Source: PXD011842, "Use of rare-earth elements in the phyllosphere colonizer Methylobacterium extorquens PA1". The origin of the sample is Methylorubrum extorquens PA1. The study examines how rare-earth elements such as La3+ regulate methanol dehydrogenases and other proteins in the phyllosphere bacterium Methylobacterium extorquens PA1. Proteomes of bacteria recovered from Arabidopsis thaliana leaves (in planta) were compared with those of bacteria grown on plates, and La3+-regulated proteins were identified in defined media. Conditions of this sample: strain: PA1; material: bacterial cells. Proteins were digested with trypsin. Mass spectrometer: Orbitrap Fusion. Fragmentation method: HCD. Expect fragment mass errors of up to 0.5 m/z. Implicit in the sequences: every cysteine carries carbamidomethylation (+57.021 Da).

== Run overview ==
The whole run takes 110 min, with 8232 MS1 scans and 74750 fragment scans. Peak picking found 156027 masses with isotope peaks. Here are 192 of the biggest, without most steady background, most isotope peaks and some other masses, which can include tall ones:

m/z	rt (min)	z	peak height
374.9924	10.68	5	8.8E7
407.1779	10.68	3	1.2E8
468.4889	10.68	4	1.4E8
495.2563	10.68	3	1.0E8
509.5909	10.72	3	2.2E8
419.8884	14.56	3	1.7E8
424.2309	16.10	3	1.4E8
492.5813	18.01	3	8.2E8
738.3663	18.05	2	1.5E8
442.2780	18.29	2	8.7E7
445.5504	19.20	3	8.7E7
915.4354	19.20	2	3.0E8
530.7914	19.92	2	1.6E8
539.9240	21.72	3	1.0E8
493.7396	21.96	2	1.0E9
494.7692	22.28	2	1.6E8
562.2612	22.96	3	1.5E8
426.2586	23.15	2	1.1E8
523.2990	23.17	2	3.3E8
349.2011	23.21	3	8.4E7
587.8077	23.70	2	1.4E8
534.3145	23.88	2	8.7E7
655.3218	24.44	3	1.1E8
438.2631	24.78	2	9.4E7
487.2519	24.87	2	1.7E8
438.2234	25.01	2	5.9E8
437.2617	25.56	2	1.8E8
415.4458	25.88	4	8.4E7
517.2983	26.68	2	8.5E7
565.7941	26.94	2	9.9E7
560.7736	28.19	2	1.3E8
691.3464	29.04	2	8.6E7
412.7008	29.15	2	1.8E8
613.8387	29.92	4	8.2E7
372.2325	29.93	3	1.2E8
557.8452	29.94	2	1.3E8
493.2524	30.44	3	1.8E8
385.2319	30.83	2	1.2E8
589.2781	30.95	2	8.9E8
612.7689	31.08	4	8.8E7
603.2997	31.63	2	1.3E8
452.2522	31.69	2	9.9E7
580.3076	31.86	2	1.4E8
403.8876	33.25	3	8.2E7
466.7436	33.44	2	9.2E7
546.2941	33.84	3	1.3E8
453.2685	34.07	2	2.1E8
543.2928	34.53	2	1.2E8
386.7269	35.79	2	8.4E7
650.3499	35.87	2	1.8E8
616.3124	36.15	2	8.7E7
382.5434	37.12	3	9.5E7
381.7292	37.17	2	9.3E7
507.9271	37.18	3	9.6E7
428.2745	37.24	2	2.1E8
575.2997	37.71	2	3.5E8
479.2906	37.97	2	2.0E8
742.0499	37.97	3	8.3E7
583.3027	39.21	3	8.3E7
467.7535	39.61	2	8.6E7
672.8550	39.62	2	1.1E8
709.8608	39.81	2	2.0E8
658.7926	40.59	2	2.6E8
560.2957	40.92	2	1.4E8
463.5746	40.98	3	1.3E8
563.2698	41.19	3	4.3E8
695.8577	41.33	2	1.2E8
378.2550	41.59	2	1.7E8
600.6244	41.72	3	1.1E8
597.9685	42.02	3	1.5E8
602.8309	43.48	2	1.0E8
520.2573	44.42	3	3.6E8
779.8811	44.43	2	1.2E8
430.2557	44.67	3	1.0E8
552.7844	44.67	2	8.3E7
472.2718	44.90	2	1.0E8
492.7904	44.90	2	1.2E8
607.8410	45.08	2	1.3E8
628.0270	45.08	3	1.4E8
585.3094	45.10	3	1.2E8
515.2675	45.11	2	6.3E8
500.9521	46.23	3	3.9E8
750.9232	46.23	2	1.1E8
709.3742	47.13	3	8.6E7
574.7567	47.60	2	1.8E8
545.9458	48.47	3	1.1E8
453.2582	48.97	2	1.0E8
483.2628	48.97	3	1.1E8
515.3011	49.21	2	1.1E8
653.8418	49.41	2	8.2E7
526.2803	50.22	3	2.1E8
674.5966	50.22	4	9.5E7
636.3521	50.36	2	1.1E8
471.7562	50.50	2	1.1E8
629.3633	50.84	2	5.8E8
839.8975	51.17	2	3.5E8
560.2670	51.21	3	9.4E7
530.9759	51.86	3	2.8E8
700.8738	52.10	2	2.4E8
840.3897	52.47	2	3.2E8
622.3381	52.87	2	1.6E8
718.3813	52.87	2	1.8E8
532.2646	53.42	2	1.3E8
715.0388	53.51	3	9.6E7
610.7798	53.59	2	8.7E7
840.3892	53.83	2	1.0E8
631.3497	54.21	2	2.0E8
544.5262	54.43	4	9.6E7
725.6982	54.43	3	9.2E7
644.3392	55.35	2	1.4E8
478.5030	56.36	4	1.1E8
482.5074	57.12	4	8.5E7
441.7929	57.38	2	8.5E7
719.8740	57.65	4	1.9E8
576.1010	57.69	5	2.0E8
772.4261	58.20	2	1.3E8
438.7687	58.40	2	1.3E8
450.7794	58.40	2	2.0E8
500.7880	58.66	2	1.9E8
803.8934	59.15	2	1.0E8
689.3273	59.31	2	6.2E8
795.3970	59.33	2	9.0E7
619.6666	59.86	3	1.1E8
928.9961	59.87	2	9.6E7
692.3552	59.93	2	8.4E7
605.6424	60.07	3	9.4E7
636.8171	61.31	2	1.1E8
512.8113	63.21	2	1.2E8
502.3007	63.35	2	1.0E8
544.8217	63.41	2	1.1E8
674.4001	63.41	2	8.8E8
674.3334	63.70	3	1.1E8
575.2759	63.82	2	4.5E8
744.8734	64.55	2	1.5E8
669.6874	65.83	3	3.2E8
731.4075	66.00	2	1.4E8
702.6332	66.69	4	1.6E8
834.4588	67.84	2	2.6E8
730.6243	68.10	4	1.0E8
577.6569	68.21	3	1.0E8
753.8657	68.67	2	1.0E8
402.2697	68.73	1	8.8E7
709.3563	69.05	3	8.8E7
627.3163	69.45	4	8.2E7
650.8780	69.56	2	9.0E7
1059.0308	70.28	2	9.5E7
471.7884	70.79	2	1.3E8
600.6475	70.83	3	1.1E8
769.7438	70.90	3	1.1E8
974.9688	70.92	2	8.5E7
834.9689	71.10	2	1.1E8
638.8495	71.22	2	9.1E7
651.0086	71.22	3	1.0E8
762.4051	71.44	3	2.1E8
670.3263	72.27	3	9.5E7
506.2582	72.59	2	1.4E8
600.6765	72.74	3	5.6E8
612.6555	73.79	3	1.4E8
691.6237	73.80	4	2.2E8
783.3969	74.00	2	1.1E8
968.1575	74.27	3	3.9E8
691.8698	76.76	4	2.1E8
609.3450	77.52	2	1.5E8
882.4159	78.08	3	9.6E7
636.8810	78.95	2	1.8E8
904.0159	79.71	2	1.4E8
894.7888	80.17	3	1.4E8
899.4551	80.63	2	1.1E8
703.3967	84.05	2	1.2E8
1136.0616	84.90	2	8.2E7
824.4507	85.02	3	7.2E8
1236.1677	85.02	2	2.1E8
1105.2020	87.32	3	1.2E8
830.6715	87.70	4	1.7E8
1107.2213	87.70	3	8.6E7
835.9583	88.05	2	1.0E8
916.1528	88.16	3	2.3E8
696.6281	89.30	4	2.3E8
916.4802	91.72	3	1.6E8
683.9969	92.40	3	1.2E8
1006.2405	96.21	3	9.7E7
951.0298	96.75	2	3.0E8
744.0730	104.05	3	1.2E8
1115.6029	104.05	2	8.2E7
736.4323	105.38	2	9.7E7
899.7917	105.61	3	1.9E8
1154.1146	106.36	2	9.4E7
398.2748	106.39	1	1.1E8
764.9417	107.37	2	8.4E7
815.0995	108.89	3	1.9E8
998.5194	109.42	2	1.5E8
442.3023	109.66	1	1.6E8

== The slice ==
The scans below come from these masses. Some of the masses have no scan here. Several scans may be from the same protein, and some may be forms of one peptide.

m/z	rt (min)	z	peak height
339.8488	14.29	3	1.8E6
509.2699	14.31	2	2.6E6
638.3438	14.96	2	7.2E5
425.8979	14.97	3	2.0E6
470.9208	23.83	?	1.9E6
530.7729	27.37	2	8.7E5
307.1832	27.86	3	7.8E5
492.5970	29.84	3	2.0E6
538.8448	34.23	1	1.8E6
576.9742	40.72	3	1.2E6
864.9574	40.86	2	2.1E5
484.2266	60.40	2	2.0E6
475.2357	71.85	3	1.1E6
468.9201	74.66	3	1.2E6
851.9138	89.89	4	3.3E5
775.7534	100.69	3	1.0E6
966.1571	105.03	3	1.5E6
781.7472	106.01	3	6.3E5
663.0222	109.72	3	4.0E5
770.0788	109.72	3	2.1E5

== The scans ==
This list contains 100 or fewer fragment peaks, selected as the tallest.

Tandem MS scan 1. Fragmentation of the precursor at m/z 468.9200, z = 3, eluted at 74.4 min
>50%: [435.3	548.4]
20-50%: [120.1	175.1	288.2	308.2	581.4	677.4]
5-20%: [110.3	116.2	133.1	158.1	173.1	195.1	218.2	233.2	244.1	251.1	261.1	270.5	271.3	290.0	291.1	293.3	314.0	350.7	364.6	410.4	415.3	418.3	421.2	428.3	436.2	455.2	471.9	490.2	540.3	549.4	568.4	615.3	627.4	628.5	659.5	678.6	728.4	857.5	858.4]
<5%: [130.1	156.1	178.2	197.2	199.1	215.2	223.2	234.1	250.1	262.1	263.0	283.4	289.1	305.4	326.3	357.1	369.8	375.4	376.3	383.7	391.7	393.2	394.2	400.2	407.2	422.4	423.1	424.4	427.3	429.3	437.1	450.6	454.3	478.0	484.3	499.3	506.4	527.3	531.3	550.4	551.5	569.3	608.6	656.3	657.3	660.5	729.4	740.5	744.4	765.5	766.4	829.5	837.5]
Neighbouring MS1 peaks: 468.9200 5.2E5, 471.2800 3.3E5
Peak assignments: 175.1: y1 +R, 288.2: y2 +L, 435.3: y3 +F, 548.4: y4 +L, 677.4: y5 +E, 837.5: y6 +C, 308.2: b3 +LGH, 421.2: b4 +L, 568.4: b5 +F, 728.4: b6 +C, 857.5: b7 +E, 418.3: y3-NH3, 120.1: imm F, 422.4: b4 13C, 436.2: y3 13C, 569.3: b5 13C, 678.6: y5 13C, 729.4: b6 13C, 858.4: b7 13C
Peptide: LGHLFCELFLR
Assignment confidence: 99%
Other candidates: n/a

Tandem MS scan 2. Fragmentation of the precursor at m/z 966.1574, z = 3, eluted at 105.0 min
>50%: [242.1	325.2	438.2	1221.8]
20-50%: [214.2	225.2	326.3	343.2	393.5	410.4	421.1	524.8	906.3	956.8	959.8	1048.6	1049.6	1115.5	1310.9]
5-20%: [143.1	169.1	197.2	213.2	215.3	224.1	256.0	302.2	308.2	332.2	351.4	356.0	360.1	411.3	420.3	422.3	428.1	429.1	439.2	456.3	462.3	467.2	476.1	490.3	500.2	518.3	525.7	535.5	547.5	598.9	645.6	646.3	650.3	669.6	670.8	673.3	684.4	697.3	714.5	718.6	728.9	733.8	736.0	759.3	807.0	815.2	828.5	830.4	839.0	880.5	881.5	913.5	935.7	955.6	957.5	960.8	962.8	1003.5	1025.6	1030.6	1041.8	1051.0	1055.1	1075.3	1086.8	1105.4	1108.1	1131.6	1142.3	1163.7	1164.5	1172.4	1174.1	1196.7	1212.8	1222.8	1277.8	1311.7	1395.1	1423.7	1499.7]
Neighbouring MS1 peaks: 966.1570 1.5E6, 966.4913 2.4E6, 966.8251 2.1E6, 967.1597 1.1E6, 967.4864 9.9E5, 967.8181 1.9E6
Peak assignments: 467.2: y3 +YER, 880.5: y6 +YLH, 476.1: y7++ +A, 1048.6: y8 +P, 524.8: y8++, 1163.7: y9 +D, 1310.9: y10 +F, 1423.7: y11 +L, 906.3: y15++, 962.8: y16++ +L, 1041.8: y18++ +SA, 1115.5: y19++ +F, 1277.8: y22++ +IPD, 242.1: b2 +QL, 343.2: b3 +T, 456.3: b4 +I, 1086.8: b10, 1030.6: y8-H2O, 225.2: b2-NH3, 325.2: b3-H2O, 650.3: b6-H2O, 955.6: b9-H2O, 1196.7: b11-H2O, 214.2: a2, 1311.7: y10 13C
Peptide: QLTIPDFSALQATSLFDPAYLHYER
Assignment confidence: 99%
Other candidates: n/a

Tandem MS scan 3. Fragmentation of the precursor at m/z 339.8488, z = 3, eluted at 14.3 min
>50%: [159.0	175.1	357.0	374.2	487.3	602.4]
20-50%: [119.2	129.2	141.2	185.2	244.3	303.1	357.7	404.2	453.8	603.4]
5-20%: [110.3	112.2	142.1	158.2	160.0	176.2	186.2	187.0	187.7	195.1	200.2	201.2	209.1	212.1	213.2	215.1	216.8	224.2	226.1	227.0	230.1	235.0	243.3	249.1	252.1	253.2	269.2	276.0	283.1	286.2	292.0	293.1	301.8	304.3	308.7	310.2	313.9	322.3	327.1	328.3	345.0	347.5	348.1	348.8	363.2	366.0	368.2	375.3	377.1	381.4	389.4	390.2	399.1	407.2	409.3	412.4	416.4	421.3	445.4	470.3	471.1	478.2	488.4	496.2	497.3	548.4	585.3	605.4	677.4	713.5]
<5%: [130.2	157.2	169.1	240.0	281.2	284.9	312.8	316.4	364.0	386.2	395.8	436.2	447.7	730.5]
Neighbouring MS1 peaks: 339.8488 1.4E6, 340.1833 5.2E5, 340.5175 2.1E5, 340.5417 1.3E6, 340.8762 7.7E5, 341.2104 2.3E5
Peak assignments: 175.1: y1 +R, 303.1: y2 +K, 374.2: y3 +A, 187.7: y3++, 487.3: y4 +L, 244.3: y4++, 602.4: y5 +D, 730.5: y6 +Q, 366.0: y6++, 416.4: y7++ +T, 187.0: b2 +DA, 286.2: y2-NH3, 159.0: a2, 301.8: y5++ or y8+++, 375.3: y3 13C, 488.4: y4 13C, 603.4: y5 13C
Peptide: DATQDLAKR
Assignment confidence: 99%
Other candidates: n/a

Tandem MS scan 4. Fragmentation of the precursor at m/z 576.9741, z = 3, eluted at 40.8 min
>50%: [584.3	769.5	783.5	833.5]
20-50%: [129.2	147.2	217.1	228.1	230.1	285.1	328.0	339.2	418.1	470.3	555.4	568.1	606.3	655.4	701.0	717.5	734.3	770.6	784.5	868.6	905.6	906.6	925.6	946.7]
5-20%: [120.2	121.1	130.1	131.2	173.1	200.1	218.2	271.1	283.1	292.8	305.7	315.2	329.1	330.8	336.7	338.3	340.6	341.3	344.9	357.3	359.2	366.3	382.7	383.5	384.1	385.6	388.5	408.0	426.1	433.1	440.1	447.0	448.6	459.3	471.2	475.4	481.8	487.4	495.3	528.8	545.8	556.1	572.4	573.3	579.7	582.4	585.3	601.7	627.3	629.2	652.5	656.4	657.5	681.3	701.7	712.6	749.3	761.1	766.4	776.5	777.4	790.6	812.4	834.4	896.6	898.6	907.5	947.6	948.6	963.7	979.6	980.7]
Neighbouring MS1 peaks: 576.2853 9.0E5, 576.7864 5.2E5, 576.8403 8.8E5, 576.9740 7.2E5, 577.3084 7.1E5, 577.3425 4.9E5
Peak assignments: 147.2: y1 +K, 218.2: y2 +A, 606.3: y5 +MQE, 734.3: y6 +Q, 833.5: y7 +V, 573.3: y10++ +AQI, 357.3: b3 +REA, 470.3: b4 +L, 584.3: b5 +N, 292.8: b5++, 655.4: b6 +A, 783.5: b7 +Q, 896.6: b8 +I, 339.2: b3-H2O, 585.3: b5 13C, 656.4: b6 13C, 784.5: b7 13C, 834.4: y7 13C
Peptide: REALNAQIVQMQEAK
Assignment confidence: 99%
Other candidates: n/a

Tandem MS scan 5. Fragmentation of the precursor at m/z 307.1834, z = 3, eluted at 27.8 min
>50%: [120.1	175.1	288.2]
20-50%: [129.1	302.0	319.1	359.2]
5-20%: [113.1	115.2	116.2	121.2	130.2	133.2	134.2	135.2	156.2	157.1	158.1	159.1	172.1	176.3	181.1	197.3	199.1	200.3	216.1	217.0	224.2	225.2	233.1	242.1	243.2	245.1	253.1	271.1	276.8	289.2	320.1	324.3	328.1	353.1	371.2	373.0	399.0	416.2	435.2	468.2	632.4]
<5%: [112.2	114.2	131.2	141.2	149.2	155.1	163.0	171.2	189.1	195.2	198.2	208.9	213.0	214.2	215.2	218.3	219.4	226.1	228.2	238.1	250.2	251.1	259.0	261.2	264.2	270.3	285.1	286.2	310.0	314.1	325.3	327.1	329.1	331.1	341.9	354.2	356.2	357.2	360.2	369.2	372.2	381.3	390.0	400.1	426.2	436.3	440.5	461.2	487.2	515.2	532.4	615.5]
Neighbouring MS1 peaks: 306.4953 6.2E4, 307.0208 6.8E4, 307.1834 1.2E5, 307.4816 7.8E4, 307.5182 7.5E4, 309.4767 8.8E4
Peak assignments: 175.1: y1 +R, 288.2: y2 +I, 435.2: y3 +F, 242.1: b2 +KL, 371.2: b3 +E, 632.4: b5 +NF, 157.1: y1-H2O, 158.1: y1-NH3, 271.1: y2-NH3, 225.2: b2-NH3, 120.1: imm F, 436.3: y3 13C
Peptide: KLENFIR
Assignment confidence: 95%
Other candidates: n/a

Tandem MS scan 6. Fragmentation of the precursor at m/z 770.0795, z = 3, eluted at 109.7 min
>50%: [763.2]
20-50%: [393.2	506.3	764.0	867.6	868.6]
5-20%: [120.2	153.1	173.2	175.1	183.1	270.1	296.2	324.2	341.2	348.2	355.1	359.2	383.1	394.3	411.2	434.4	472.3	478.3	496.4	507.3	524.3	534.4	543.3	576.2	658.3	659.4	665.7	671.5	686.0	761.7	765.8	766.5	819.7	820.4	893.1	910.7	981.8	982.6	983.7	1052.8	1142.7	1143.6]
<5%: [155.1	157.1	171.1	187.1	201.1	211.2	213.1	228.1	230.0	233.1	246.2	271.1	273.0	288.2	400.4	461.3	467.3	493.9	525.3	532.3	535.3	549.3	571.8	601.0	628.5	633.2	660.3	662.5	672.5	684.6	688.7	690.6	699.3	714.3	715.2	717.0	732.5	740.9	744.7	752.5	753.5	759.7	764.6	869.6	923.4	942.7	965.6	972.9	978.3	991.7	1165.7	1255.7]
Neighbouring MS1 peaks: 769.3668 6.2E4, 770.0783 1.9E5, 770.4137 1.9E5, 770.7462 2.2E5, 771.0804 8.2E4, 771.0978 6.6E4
Peak assignments: 175.1: y1 +R, 288.2: y2 +L, 534.4: y4 +FV, 867.6: y7 +PHV, 434.4: y7++, 1142.7: y9 +CD, 1255.7: y10 +L, 628.5: y10++, 686.0: y11++ +D, 763.2: y13++ +PG, 819.7: y14++ +L, 893.1: y15++ +F, 211.2: b2 +(-17.03)-QV, 324.2: b3 +I, 411.2: b4 +S, 524.3: b5 +I, 671.5: b6 +F, 393.2: b4-H2O, 506.3: b5-H2O, 766.5: b7-H2O, 910.7: a9, 120.2: imm F, 525.3: b5 13C, 535.3: y4 13C, 672.5: b6 13C, 868.6: y7 13C, 1143.6: y9 13C
Peptide: (-17.03)-QVISIFLPGDLCDPHVFVLR
Assignment confidence: 99%
Other candidates: n/a

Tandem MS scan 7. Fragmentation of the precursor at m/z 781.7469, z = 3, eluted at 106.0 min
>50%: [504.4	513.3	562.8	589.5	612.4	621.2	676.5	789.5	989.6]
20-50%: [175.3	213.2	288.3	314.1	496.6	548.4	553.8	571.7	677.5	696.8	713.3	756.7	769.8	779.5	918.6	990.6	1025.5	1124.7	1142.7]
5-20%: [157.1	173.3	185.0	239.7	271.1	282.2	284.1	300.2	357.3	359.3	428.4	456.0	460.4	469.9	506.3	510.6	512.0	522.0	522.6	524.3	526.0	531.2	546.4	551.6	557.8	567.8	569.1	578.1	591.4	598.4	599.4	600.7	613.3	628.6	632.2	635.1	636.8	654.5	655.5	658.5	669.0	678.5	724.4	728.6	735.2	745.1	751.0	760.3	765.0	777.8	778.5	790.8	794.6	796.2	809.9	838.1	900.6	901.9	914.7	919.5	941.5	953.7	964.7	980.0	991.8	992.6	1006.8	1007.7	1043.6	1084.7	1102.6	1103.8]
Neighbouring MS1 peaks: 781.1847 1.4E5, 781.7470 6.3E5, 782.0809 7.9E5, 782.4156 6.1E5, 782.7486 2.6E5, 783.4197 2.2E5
Peak assignments: 175.3: y1 +R, 288.3: y2 +I, 359.3: y3 +A, 460.4: y4 +T, 589.5: y5 +E, 676.5: y6 +S, 789.5: y7 +I, 918.6: y8 +E, 989.6: y9 +A, 1102.6: y10 +L, 745.1: y14++, 428.4: b8++, 1043.6: b10 +TS, 1142.7: b11 +V, 571.7: b11++, 621.2: b12++ +V, 900.6: y8-H2O, 1084.7: y10-H2O, 724.4: b7-H2O, 1025.5: b10-H2O, 1124.7: b11-H2O, 562.8: b11-H2O++, 612.4: b12-H2O++, 677.5: y6 13C, 919.5: y8 13C, 990.6: y9 13C, 1103.8: y10 13C
Peptide: MDHSLGTLTSVVLAEISETAIR
Assignment confidence: 99%
Other candidates: n/a

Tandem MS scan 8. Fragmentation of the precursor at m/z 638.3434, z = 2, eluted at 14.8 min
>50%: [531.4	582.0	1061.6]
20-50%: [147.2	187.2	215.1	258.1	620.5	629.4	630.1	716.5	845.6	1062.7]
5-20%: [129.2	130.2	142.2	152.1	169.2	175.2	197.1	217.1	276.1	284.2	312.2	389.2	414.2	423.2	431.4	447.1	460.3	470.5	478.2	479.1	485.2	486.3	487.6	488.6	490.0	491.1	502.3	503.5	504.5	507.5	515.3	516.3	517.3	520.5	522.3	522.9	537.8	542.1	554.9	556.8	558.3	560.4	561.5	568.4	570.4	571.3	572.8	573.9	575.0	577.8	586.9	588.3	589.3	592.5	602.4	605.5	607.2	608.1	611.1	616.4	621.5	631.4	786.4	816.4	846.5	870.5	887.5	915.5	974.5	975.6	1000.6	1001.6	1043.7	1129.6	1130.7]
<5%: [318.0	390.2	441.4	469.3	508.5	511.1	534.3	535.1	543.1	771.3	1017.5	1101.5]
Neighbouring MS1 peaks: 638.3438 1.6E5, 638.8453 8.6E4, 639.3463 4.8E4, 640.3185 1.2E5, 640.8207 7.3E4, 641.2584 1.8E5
Peak assignments: 147.2: y1 +K, 276.1: y2 +E, 389.2: y3 +L, 460.3: y4 +A, 588.3: y5 +Q, 716.5: y6 +K, 845.6: y7 +E, 974.5: y8 +E, 1061.6: y9 +S, 531.4: y9++, 582.0: y10++ +T, 215.1: b2 +LT, 431.4: b4 +SE, 560.4: b5 +E, 816.4: b7 +KQ, 887.5: b8 +A, 1000.6: b9 +L, 1129.6: b10 +E, 129.2: y1-H2O, 570.4: y5-H2O, 1043.7: y9-H2O, 197.1: b2-H2O, 284.2: b3-H2O, 870.5: b8-NH3, 187.2: a2, 629.4: parent-H2O++, 589.3: y5 13C, 846.5: y7 13C, 975.6: y8 13C, 1001.6: b9 13C, 1062.7: y9 13C, 1130.7: b10 13C
Peptide: LTSEEKQALEK
Assignment confidence: 99%
Other candidates: n/a

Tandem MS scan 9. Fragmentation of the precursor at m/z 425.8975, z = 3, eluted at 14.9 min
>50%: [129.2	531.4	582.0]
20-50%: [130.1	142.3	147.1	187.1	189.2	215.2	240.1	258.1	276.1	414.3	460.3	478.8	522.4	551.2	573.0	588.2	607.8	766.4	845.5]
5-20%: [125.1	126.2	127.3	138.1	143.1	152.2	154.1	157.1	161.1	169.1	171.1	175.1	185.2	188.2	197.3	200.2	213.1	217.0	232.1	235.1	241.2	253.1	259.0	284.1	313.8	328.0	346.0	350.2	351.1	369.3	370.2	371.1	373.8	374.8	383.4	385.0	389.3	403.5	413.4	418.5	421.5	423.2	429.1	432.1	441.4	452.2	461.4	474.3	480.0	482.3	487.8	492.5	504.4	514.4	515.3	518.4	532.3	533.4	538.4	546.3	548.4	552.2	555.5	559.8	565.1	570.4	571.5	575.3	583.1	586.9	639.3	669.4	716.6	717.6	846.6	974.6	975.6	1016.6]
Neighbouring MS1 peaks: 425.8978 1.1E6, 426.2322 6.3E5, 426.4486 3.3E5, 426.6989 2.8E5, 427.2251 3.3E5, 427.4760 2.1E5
The same neutral mass as scan 8, at another charge and at about the same time. The peaks in common include scan 8's y3, y4, y5, y6, y7, y8, y9++ and y10++.
Peak assignments: 147.1: y1 +K, 276.1: y2 +E, 389.3: y3 +L, 460.3: y4 +A, 588.2: y5 +Q, 716.6: y6 +K, 845.5: y7 +E, 423.2: y7++, 974.6: y8 +E, 487.8: y8++, 531.4: y9++ +S, 582.0: y10++ +T, 215.2: b2 +LT, 129.2: y1-H2O, 284.1: b3-H2O, 187.1: a2, 461.4: y4 13C, 717.6: y6 13C, 846.6: y7 13C, 975.6: y8 13C
Peptide: LTSEEKQALEK
Assignment confidence: 99%
Other candidates: n/a

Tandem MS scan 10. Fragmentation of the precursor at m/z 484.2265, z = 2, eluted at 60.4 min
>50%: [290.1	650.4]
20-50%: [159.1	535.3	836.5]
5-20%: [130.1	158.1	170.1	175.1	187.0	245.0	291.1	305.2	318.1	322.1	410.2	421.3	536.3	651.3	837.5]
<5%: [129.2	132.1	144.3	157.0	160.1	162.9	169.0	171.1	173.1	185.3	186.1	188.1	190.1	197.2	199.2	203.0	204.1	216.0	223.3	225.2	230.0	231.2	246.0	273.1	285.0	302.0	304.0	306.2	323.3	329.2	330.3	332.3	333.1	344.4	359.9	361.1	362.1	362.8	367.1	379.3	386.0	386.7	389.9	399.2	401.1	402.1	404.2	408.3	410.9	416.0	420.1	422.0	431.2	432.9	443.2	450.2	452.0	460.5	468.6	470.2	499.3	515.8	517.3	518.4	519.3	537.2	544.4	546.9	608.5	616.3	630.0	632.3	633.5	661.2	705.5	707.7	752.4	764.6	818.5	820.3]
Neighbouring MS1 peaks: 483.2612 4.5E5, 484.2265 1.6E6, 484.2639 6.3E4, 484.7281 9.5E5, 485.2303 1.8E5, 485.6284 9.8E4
Peak assignments: nothing assigned
Peptide: none found

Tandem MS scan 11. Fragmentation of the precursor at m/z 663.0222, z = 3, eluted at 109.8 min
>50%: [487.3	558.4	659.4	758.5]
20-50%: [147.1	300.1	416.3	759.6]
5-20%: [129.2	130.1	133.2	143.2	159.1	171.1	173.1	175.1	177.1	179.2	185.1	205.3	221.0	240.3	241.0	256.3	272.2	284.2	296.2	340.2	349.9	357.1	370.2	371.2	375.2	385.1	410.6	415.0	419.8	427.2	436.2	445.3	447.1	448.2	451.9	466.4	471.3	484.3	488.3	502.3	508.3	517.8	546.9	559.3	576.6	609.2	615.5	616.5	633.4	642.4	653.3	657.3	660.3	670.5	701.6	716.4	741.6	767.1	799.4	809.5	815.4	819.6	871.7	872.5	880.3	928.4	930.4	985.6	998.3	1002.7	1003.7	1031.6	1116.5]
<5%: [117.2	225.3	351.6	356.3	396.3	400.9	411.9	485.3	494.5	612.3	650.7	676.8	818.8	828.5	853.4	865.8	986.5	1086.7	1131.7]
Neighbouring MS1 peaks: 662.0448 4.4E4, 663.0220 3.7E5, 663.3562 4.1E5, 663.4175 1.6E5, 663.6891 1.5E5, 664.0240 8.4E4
Peak assignments: 175.1: y1 +R, 416.3: y3 +IQ, 487.3: y4 +A, 558.4: y5 +A, 758.5: y7 +VT, 871.7: y8 +L, 1002.7: y9 +M, 1131.7: y10 +E, 171.1: b2 +VA, 300.1: b3 +E, 371.2: b4 +A, 484.3: b5 +L, 670.5: b6 +W, 985.6: b8 +WE, 1116.5: b9 +M, 615.5: b10++ +L, 143.2: a2, 272.2: a3, 642.4: y6-NH3 or a6, 659.4: y6 or y11++, 159.1: imm W, 485.3: b5 13C, 488.3: y4 13C, 559.3: y5 13C, 759.6: y7 13C, 872.5: y8 13C, 986.5: b8 13C
Peptide: VAEALWWEMLVTAAIQR
Assignment confidence: 99%
Other candidates: n/a

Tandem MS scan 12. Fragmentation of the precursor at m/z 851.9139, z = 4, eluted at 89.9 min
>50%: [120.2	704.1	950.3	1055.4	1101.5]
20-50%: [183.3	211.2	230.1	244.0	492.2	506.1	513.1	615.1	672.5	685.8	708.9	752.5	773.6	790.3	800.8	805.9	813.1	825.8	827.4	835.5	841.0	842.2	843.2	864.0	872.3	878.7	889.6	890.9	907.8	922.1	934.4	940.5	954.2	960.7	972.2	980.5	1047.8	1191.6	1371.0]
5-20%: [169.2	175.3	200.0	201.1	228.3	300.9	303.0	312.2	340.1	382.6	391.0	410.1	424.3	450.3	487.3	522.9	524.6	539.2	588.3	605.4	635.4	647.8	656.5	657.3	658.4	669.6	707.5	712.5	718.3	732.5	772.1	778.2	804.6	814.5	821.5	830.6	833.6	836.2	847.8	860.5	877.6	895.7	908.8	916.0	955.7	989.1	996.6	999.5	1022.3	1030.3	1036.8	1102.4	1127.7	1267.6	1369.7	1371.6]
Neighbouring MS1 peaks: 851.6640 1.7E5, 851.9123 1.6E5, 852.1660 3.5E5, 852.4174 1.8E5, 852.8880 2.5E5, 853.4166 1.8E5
Peak assignments: 175.3: y1 +R, 539.2: y4 +HIN, 996.6: y9, 1127.7: y10 +M, 835.5: y16++, 1055.4: y20++, 704.1: y20+++, 228.3: b3 +AVG, 960.7: b18++, 424.3: b5-H2O, 950.3: y18++ or y26+++, 120.2: imm F
Peptide: AVGLTNDTSCEFPITQADLGDAMGLSTVHINR picked at isotope +1
Assignment confidence: 40%
Other candidates: other, 60%

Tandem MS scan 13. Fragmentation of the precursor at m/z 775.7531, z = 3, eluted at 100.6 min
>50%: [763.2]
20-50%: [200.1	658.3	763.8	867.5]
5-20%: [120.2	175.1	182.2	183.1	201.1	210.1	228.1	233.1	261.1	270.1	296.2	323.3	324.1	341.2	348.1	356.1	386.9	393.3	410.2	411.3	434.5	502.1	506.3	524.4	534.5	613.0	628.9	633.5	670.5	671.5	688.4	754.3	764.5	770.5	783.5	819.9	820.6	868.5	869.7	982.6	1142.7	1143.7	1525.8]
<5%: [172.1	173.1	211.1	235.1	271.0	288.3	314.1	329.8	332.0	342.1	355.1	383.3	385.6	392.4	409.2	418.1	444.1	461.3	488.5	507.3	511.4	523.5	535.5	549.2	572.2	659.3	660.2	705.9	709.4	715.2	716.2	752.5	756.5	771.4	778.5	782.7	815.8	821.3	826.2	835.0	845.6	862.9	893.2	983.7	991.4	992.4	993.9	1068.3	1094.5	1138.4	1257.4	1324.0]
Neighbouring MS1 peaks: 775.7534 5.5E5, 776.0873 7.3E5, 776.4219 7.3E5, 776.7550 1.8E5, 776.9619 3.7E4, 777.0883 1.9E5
Relative to scan 6, the neutral mass is about 17.02 Da heavier. The peaks in common include that scan's y2, y4, y7, y7++, y9, y13++, y14++ and y15++. Shifted by that mass: scan 6's b2 to 228.1, b3 to 341.2, b6 to 688.4.
Peak assignments: 175.1: y1 +R, 288.3: y2 +L, 534.5: y4 +FV, 633.5: y5 +V, 770.5: y6 +H, 867.5: y7 +P, 434.5: y7++, 982.6: y8 +D, 1142.7: y9 +C, 763.2: y13++, 819.9: y14++ +L, 893.2: y15++ +F, 228.1: b2 +QV, 341.2: b3 +I, 688.4: b6 +SIF, 778.5: b14++, 752.5: y6-H2O, 323.3: b3-H2O, 670.5: b6-H2O, 783.5: b7-H2O, 200.1: a2, 754.3: y13-H2O++ or y13-NH3++, 120.2: imm F, 535.5: y4 13C, 771.4: y6 13C, 1143.7: y9 13C
Peptide: QVISIFLPGDLCDPHVFVLR
Assignment confidence: 99%
Other candidates: n/a

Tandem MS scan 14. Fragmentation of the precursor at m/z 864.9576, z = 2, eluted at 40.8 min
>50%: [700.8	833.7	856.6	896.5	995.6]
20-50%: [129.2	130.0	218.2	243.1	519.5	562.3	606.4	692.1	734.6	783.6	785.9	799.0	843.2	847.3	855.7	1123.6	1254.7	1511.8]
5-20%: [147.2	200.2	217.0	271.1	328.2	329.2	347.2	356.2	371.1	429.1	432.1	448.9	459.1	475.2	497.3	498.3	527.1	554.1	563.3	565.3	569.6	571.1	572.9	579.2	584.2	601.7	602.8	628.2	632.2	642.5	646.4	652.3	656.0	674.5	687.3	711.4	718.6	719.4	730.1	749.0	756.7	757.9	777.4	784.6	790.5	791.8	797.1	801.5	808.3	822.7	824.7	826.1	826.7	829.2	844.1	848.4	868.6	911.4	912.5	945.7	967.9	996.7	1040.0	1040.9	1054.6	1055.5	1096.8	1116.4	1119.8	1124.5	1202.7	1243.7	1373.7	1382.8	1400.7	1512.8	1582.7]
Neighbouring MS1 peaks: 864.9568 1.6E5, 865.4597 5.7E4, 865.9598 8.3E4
Same neutral mass as scan 4, at another charge and at about the same time. Shared peaks include scan 4's b5, b7, b8, y1, y2, y5 and y7.
Peak assignments: 147.2: y1 +K, 218.2: y2 +A, 347.2: y3 +E, 475.2: y4 +Q, 606.4: y5 +M, 833.7: y7 +VQ, 584.2: b5, 783.6: b7 +AQ, 896.5: b8 +I, 995.6: b9 +V, 1123.6: b10 +Q, 562.3: b10++, 1254.7: b11 +M, 1382.8: b12 +Q, 1511.8: b13 +E, 200.2: y2-H2O, 129.2: a1 or y1-H2O, 329.2: a3 or y3-H2O, 784.6: b7 13C, 996.7: b9 13C, 1124.5: b10 13C, 1512.8: b13 13C
Peptide: REALNAQIVQMQEAK
Assignment confidence: 99%
Other candidates: n/a

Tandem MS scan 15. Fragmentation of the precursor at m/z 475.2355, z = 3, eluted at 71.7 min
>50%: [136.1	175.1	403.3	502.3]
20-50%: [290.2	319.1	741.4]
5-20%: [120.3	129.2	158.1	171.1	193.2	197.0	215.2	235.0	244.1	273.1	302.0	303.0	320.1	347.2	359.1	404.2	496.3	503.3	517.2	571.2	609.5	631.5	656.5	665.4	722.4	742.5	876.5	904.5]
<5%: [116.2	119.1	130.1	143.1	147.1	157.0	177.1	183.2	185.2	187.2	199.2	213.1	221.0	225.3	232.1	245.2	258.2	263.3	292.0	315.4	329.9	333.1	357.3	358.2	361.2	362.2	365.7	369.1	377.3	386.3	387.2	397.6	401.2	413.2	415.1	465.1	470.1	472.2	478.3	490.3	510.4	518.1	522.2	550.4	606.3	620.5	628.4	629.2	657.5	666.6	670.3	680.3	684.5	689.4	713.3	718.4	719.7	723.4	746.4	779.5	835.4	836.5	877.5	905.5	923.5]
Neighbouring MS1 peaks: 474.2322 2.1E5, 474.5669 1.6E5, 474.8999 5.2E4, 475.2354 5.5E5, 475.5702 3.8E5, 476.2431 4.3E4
Peak assignments: nothing assigned
Peptide: no confident match

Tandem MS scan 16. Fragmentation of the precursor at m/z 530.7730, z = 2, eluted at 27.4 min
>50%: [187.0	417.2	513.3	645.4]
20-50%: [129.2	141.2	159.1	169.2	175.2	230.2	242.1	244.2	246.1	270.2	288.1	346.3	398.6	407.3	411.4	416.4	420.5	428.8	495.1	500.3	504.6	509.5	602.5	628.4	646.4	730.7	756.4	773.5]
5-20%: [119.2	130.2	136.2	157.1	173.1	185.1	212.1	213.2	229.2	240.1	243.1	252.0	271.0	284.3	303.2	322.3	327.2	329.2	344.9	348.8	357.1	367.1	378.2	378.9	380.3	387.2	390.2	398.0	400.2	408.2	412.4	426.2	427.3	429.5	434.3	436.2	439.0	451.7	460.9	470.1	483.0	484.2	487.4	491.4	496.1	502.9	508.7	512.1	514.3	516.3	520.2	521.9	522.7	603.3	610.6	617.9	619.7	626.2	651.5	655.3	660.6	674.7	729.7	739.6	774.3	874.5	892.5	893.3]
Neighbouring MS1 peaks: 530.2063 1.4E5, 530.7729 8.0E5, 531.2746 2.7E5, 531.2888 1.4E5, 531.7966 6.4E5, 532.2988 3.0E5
Relative to scan 3, the neutral mass is about 43.01 Da heavier. The peaks in common include scan 3's b2 and y1. Moved by the same mass: scan 3's y2 to 346.3, y3 to 417.2, y5 to 645.4, y6 to 773.5.
Peak assignments: 175.2: y1 +R, 346.3: y2 +K(+43.01), 417.2: y3 +A, 645.4: y5 +DL, 773.5: y6 +Q, 874.5: y7 +T, 187.0: b2 +DA, 288.1: b3 +T, 416.4: b4 +Q, 157.1: y1-H2O, 169.2: b2-H2O, 270.2: b3-H2O, 159.1: a2, 521.9: parent-H2O++, 646.4: y5 13C, 774.3: y6 13C
Peptide: DATQDLAK(+43.01)R
Assignment confidence: 90%
Other candidates: n/a

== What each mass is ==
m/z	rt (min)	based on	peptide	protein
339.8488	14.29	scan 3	DATQDLAKR	atpC
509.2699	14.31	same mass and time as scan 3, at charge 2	DATQDLAKR	atpC
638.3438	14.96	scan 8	LTSEEKQALEK	Crp/Fnr family transcriptional regulator (A0A1S1P8P8)
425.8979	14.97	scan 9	LTSEEKQALEK	Crp/Fnr family transcriptional regulator (A0A1S1P8P8)
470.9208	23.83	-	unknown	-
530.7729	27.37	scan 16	DATQDLAK(+43.01)R	atpC
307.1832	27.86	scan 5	KLENFIR	Crp/Fnr family transcriptional regulator (A0A1S1P8P8)
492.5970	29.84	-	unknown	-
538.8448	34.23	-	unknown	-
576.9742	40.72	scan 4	REALNAQIVQMQEAK	atpC
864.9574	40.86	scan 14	REALNAQIVQMQEAK	atpC
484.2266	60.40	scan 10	unknown	-
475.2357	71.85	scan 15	unknown	-
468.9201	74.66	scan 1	LGHLFCELFLR	Crp/Fnr family transcriptional regulator (A0A1S1P8P8)
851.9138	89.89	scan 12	AVGLTNDTSCEFPITQADLGDAMGLSTVHINR picked at isotope +1 (only a guess)	Crp/Fnr family transcriptional regulator (A0A1S1P8P8), if the peptide is right
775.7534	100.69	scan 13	QVISIFLPGDLCDPHVFVLR	Crp/Fnr family transcriptional regulator (A0A1S1P8P8)
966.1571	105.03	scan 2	QLTIPDFSALQATSLFDPAYLHYER	Crp/Fnr family transcriptional regulator (A0A1S1P8P8)
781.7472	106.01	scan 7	MDHSLGTLTSVVLAEISETAIR	Crp/Fnr family transcriptional regulator (A0A1S1P8P8)
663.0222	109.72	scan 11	VAEALWWEMLVTAAIQR	Crp/Fnr family transcriptional regulator (A0A1S1P8P8)
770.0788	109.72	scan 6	(-17.03)-QVISIFLPGDLCDPHVFVLR	Crp/Fnr family transcriptional regulator (A0A1S1P8P8)

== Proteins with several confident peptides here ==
- Scans 1, 2, 5, 6, 7, 8, 9, 11 and 13: 7 peptides of Crp/Fnr family transcriptional regulator (BK022_05920, A0A1S1P8P8, Methylorubrum extorquens). These scans cover residues 8-25, 69-88, 90-111, 120-136, 151-161 and 212-236 of its 244 residues. Scan 12 may belong here too.
- Scans 3, 4, 14 and 16: 2 peptides of ATP synthase epsilon chain (atpC, A0A1S1P610, Methylorubrum extorquens). These scans cover residues 106-128 of its 133 residues.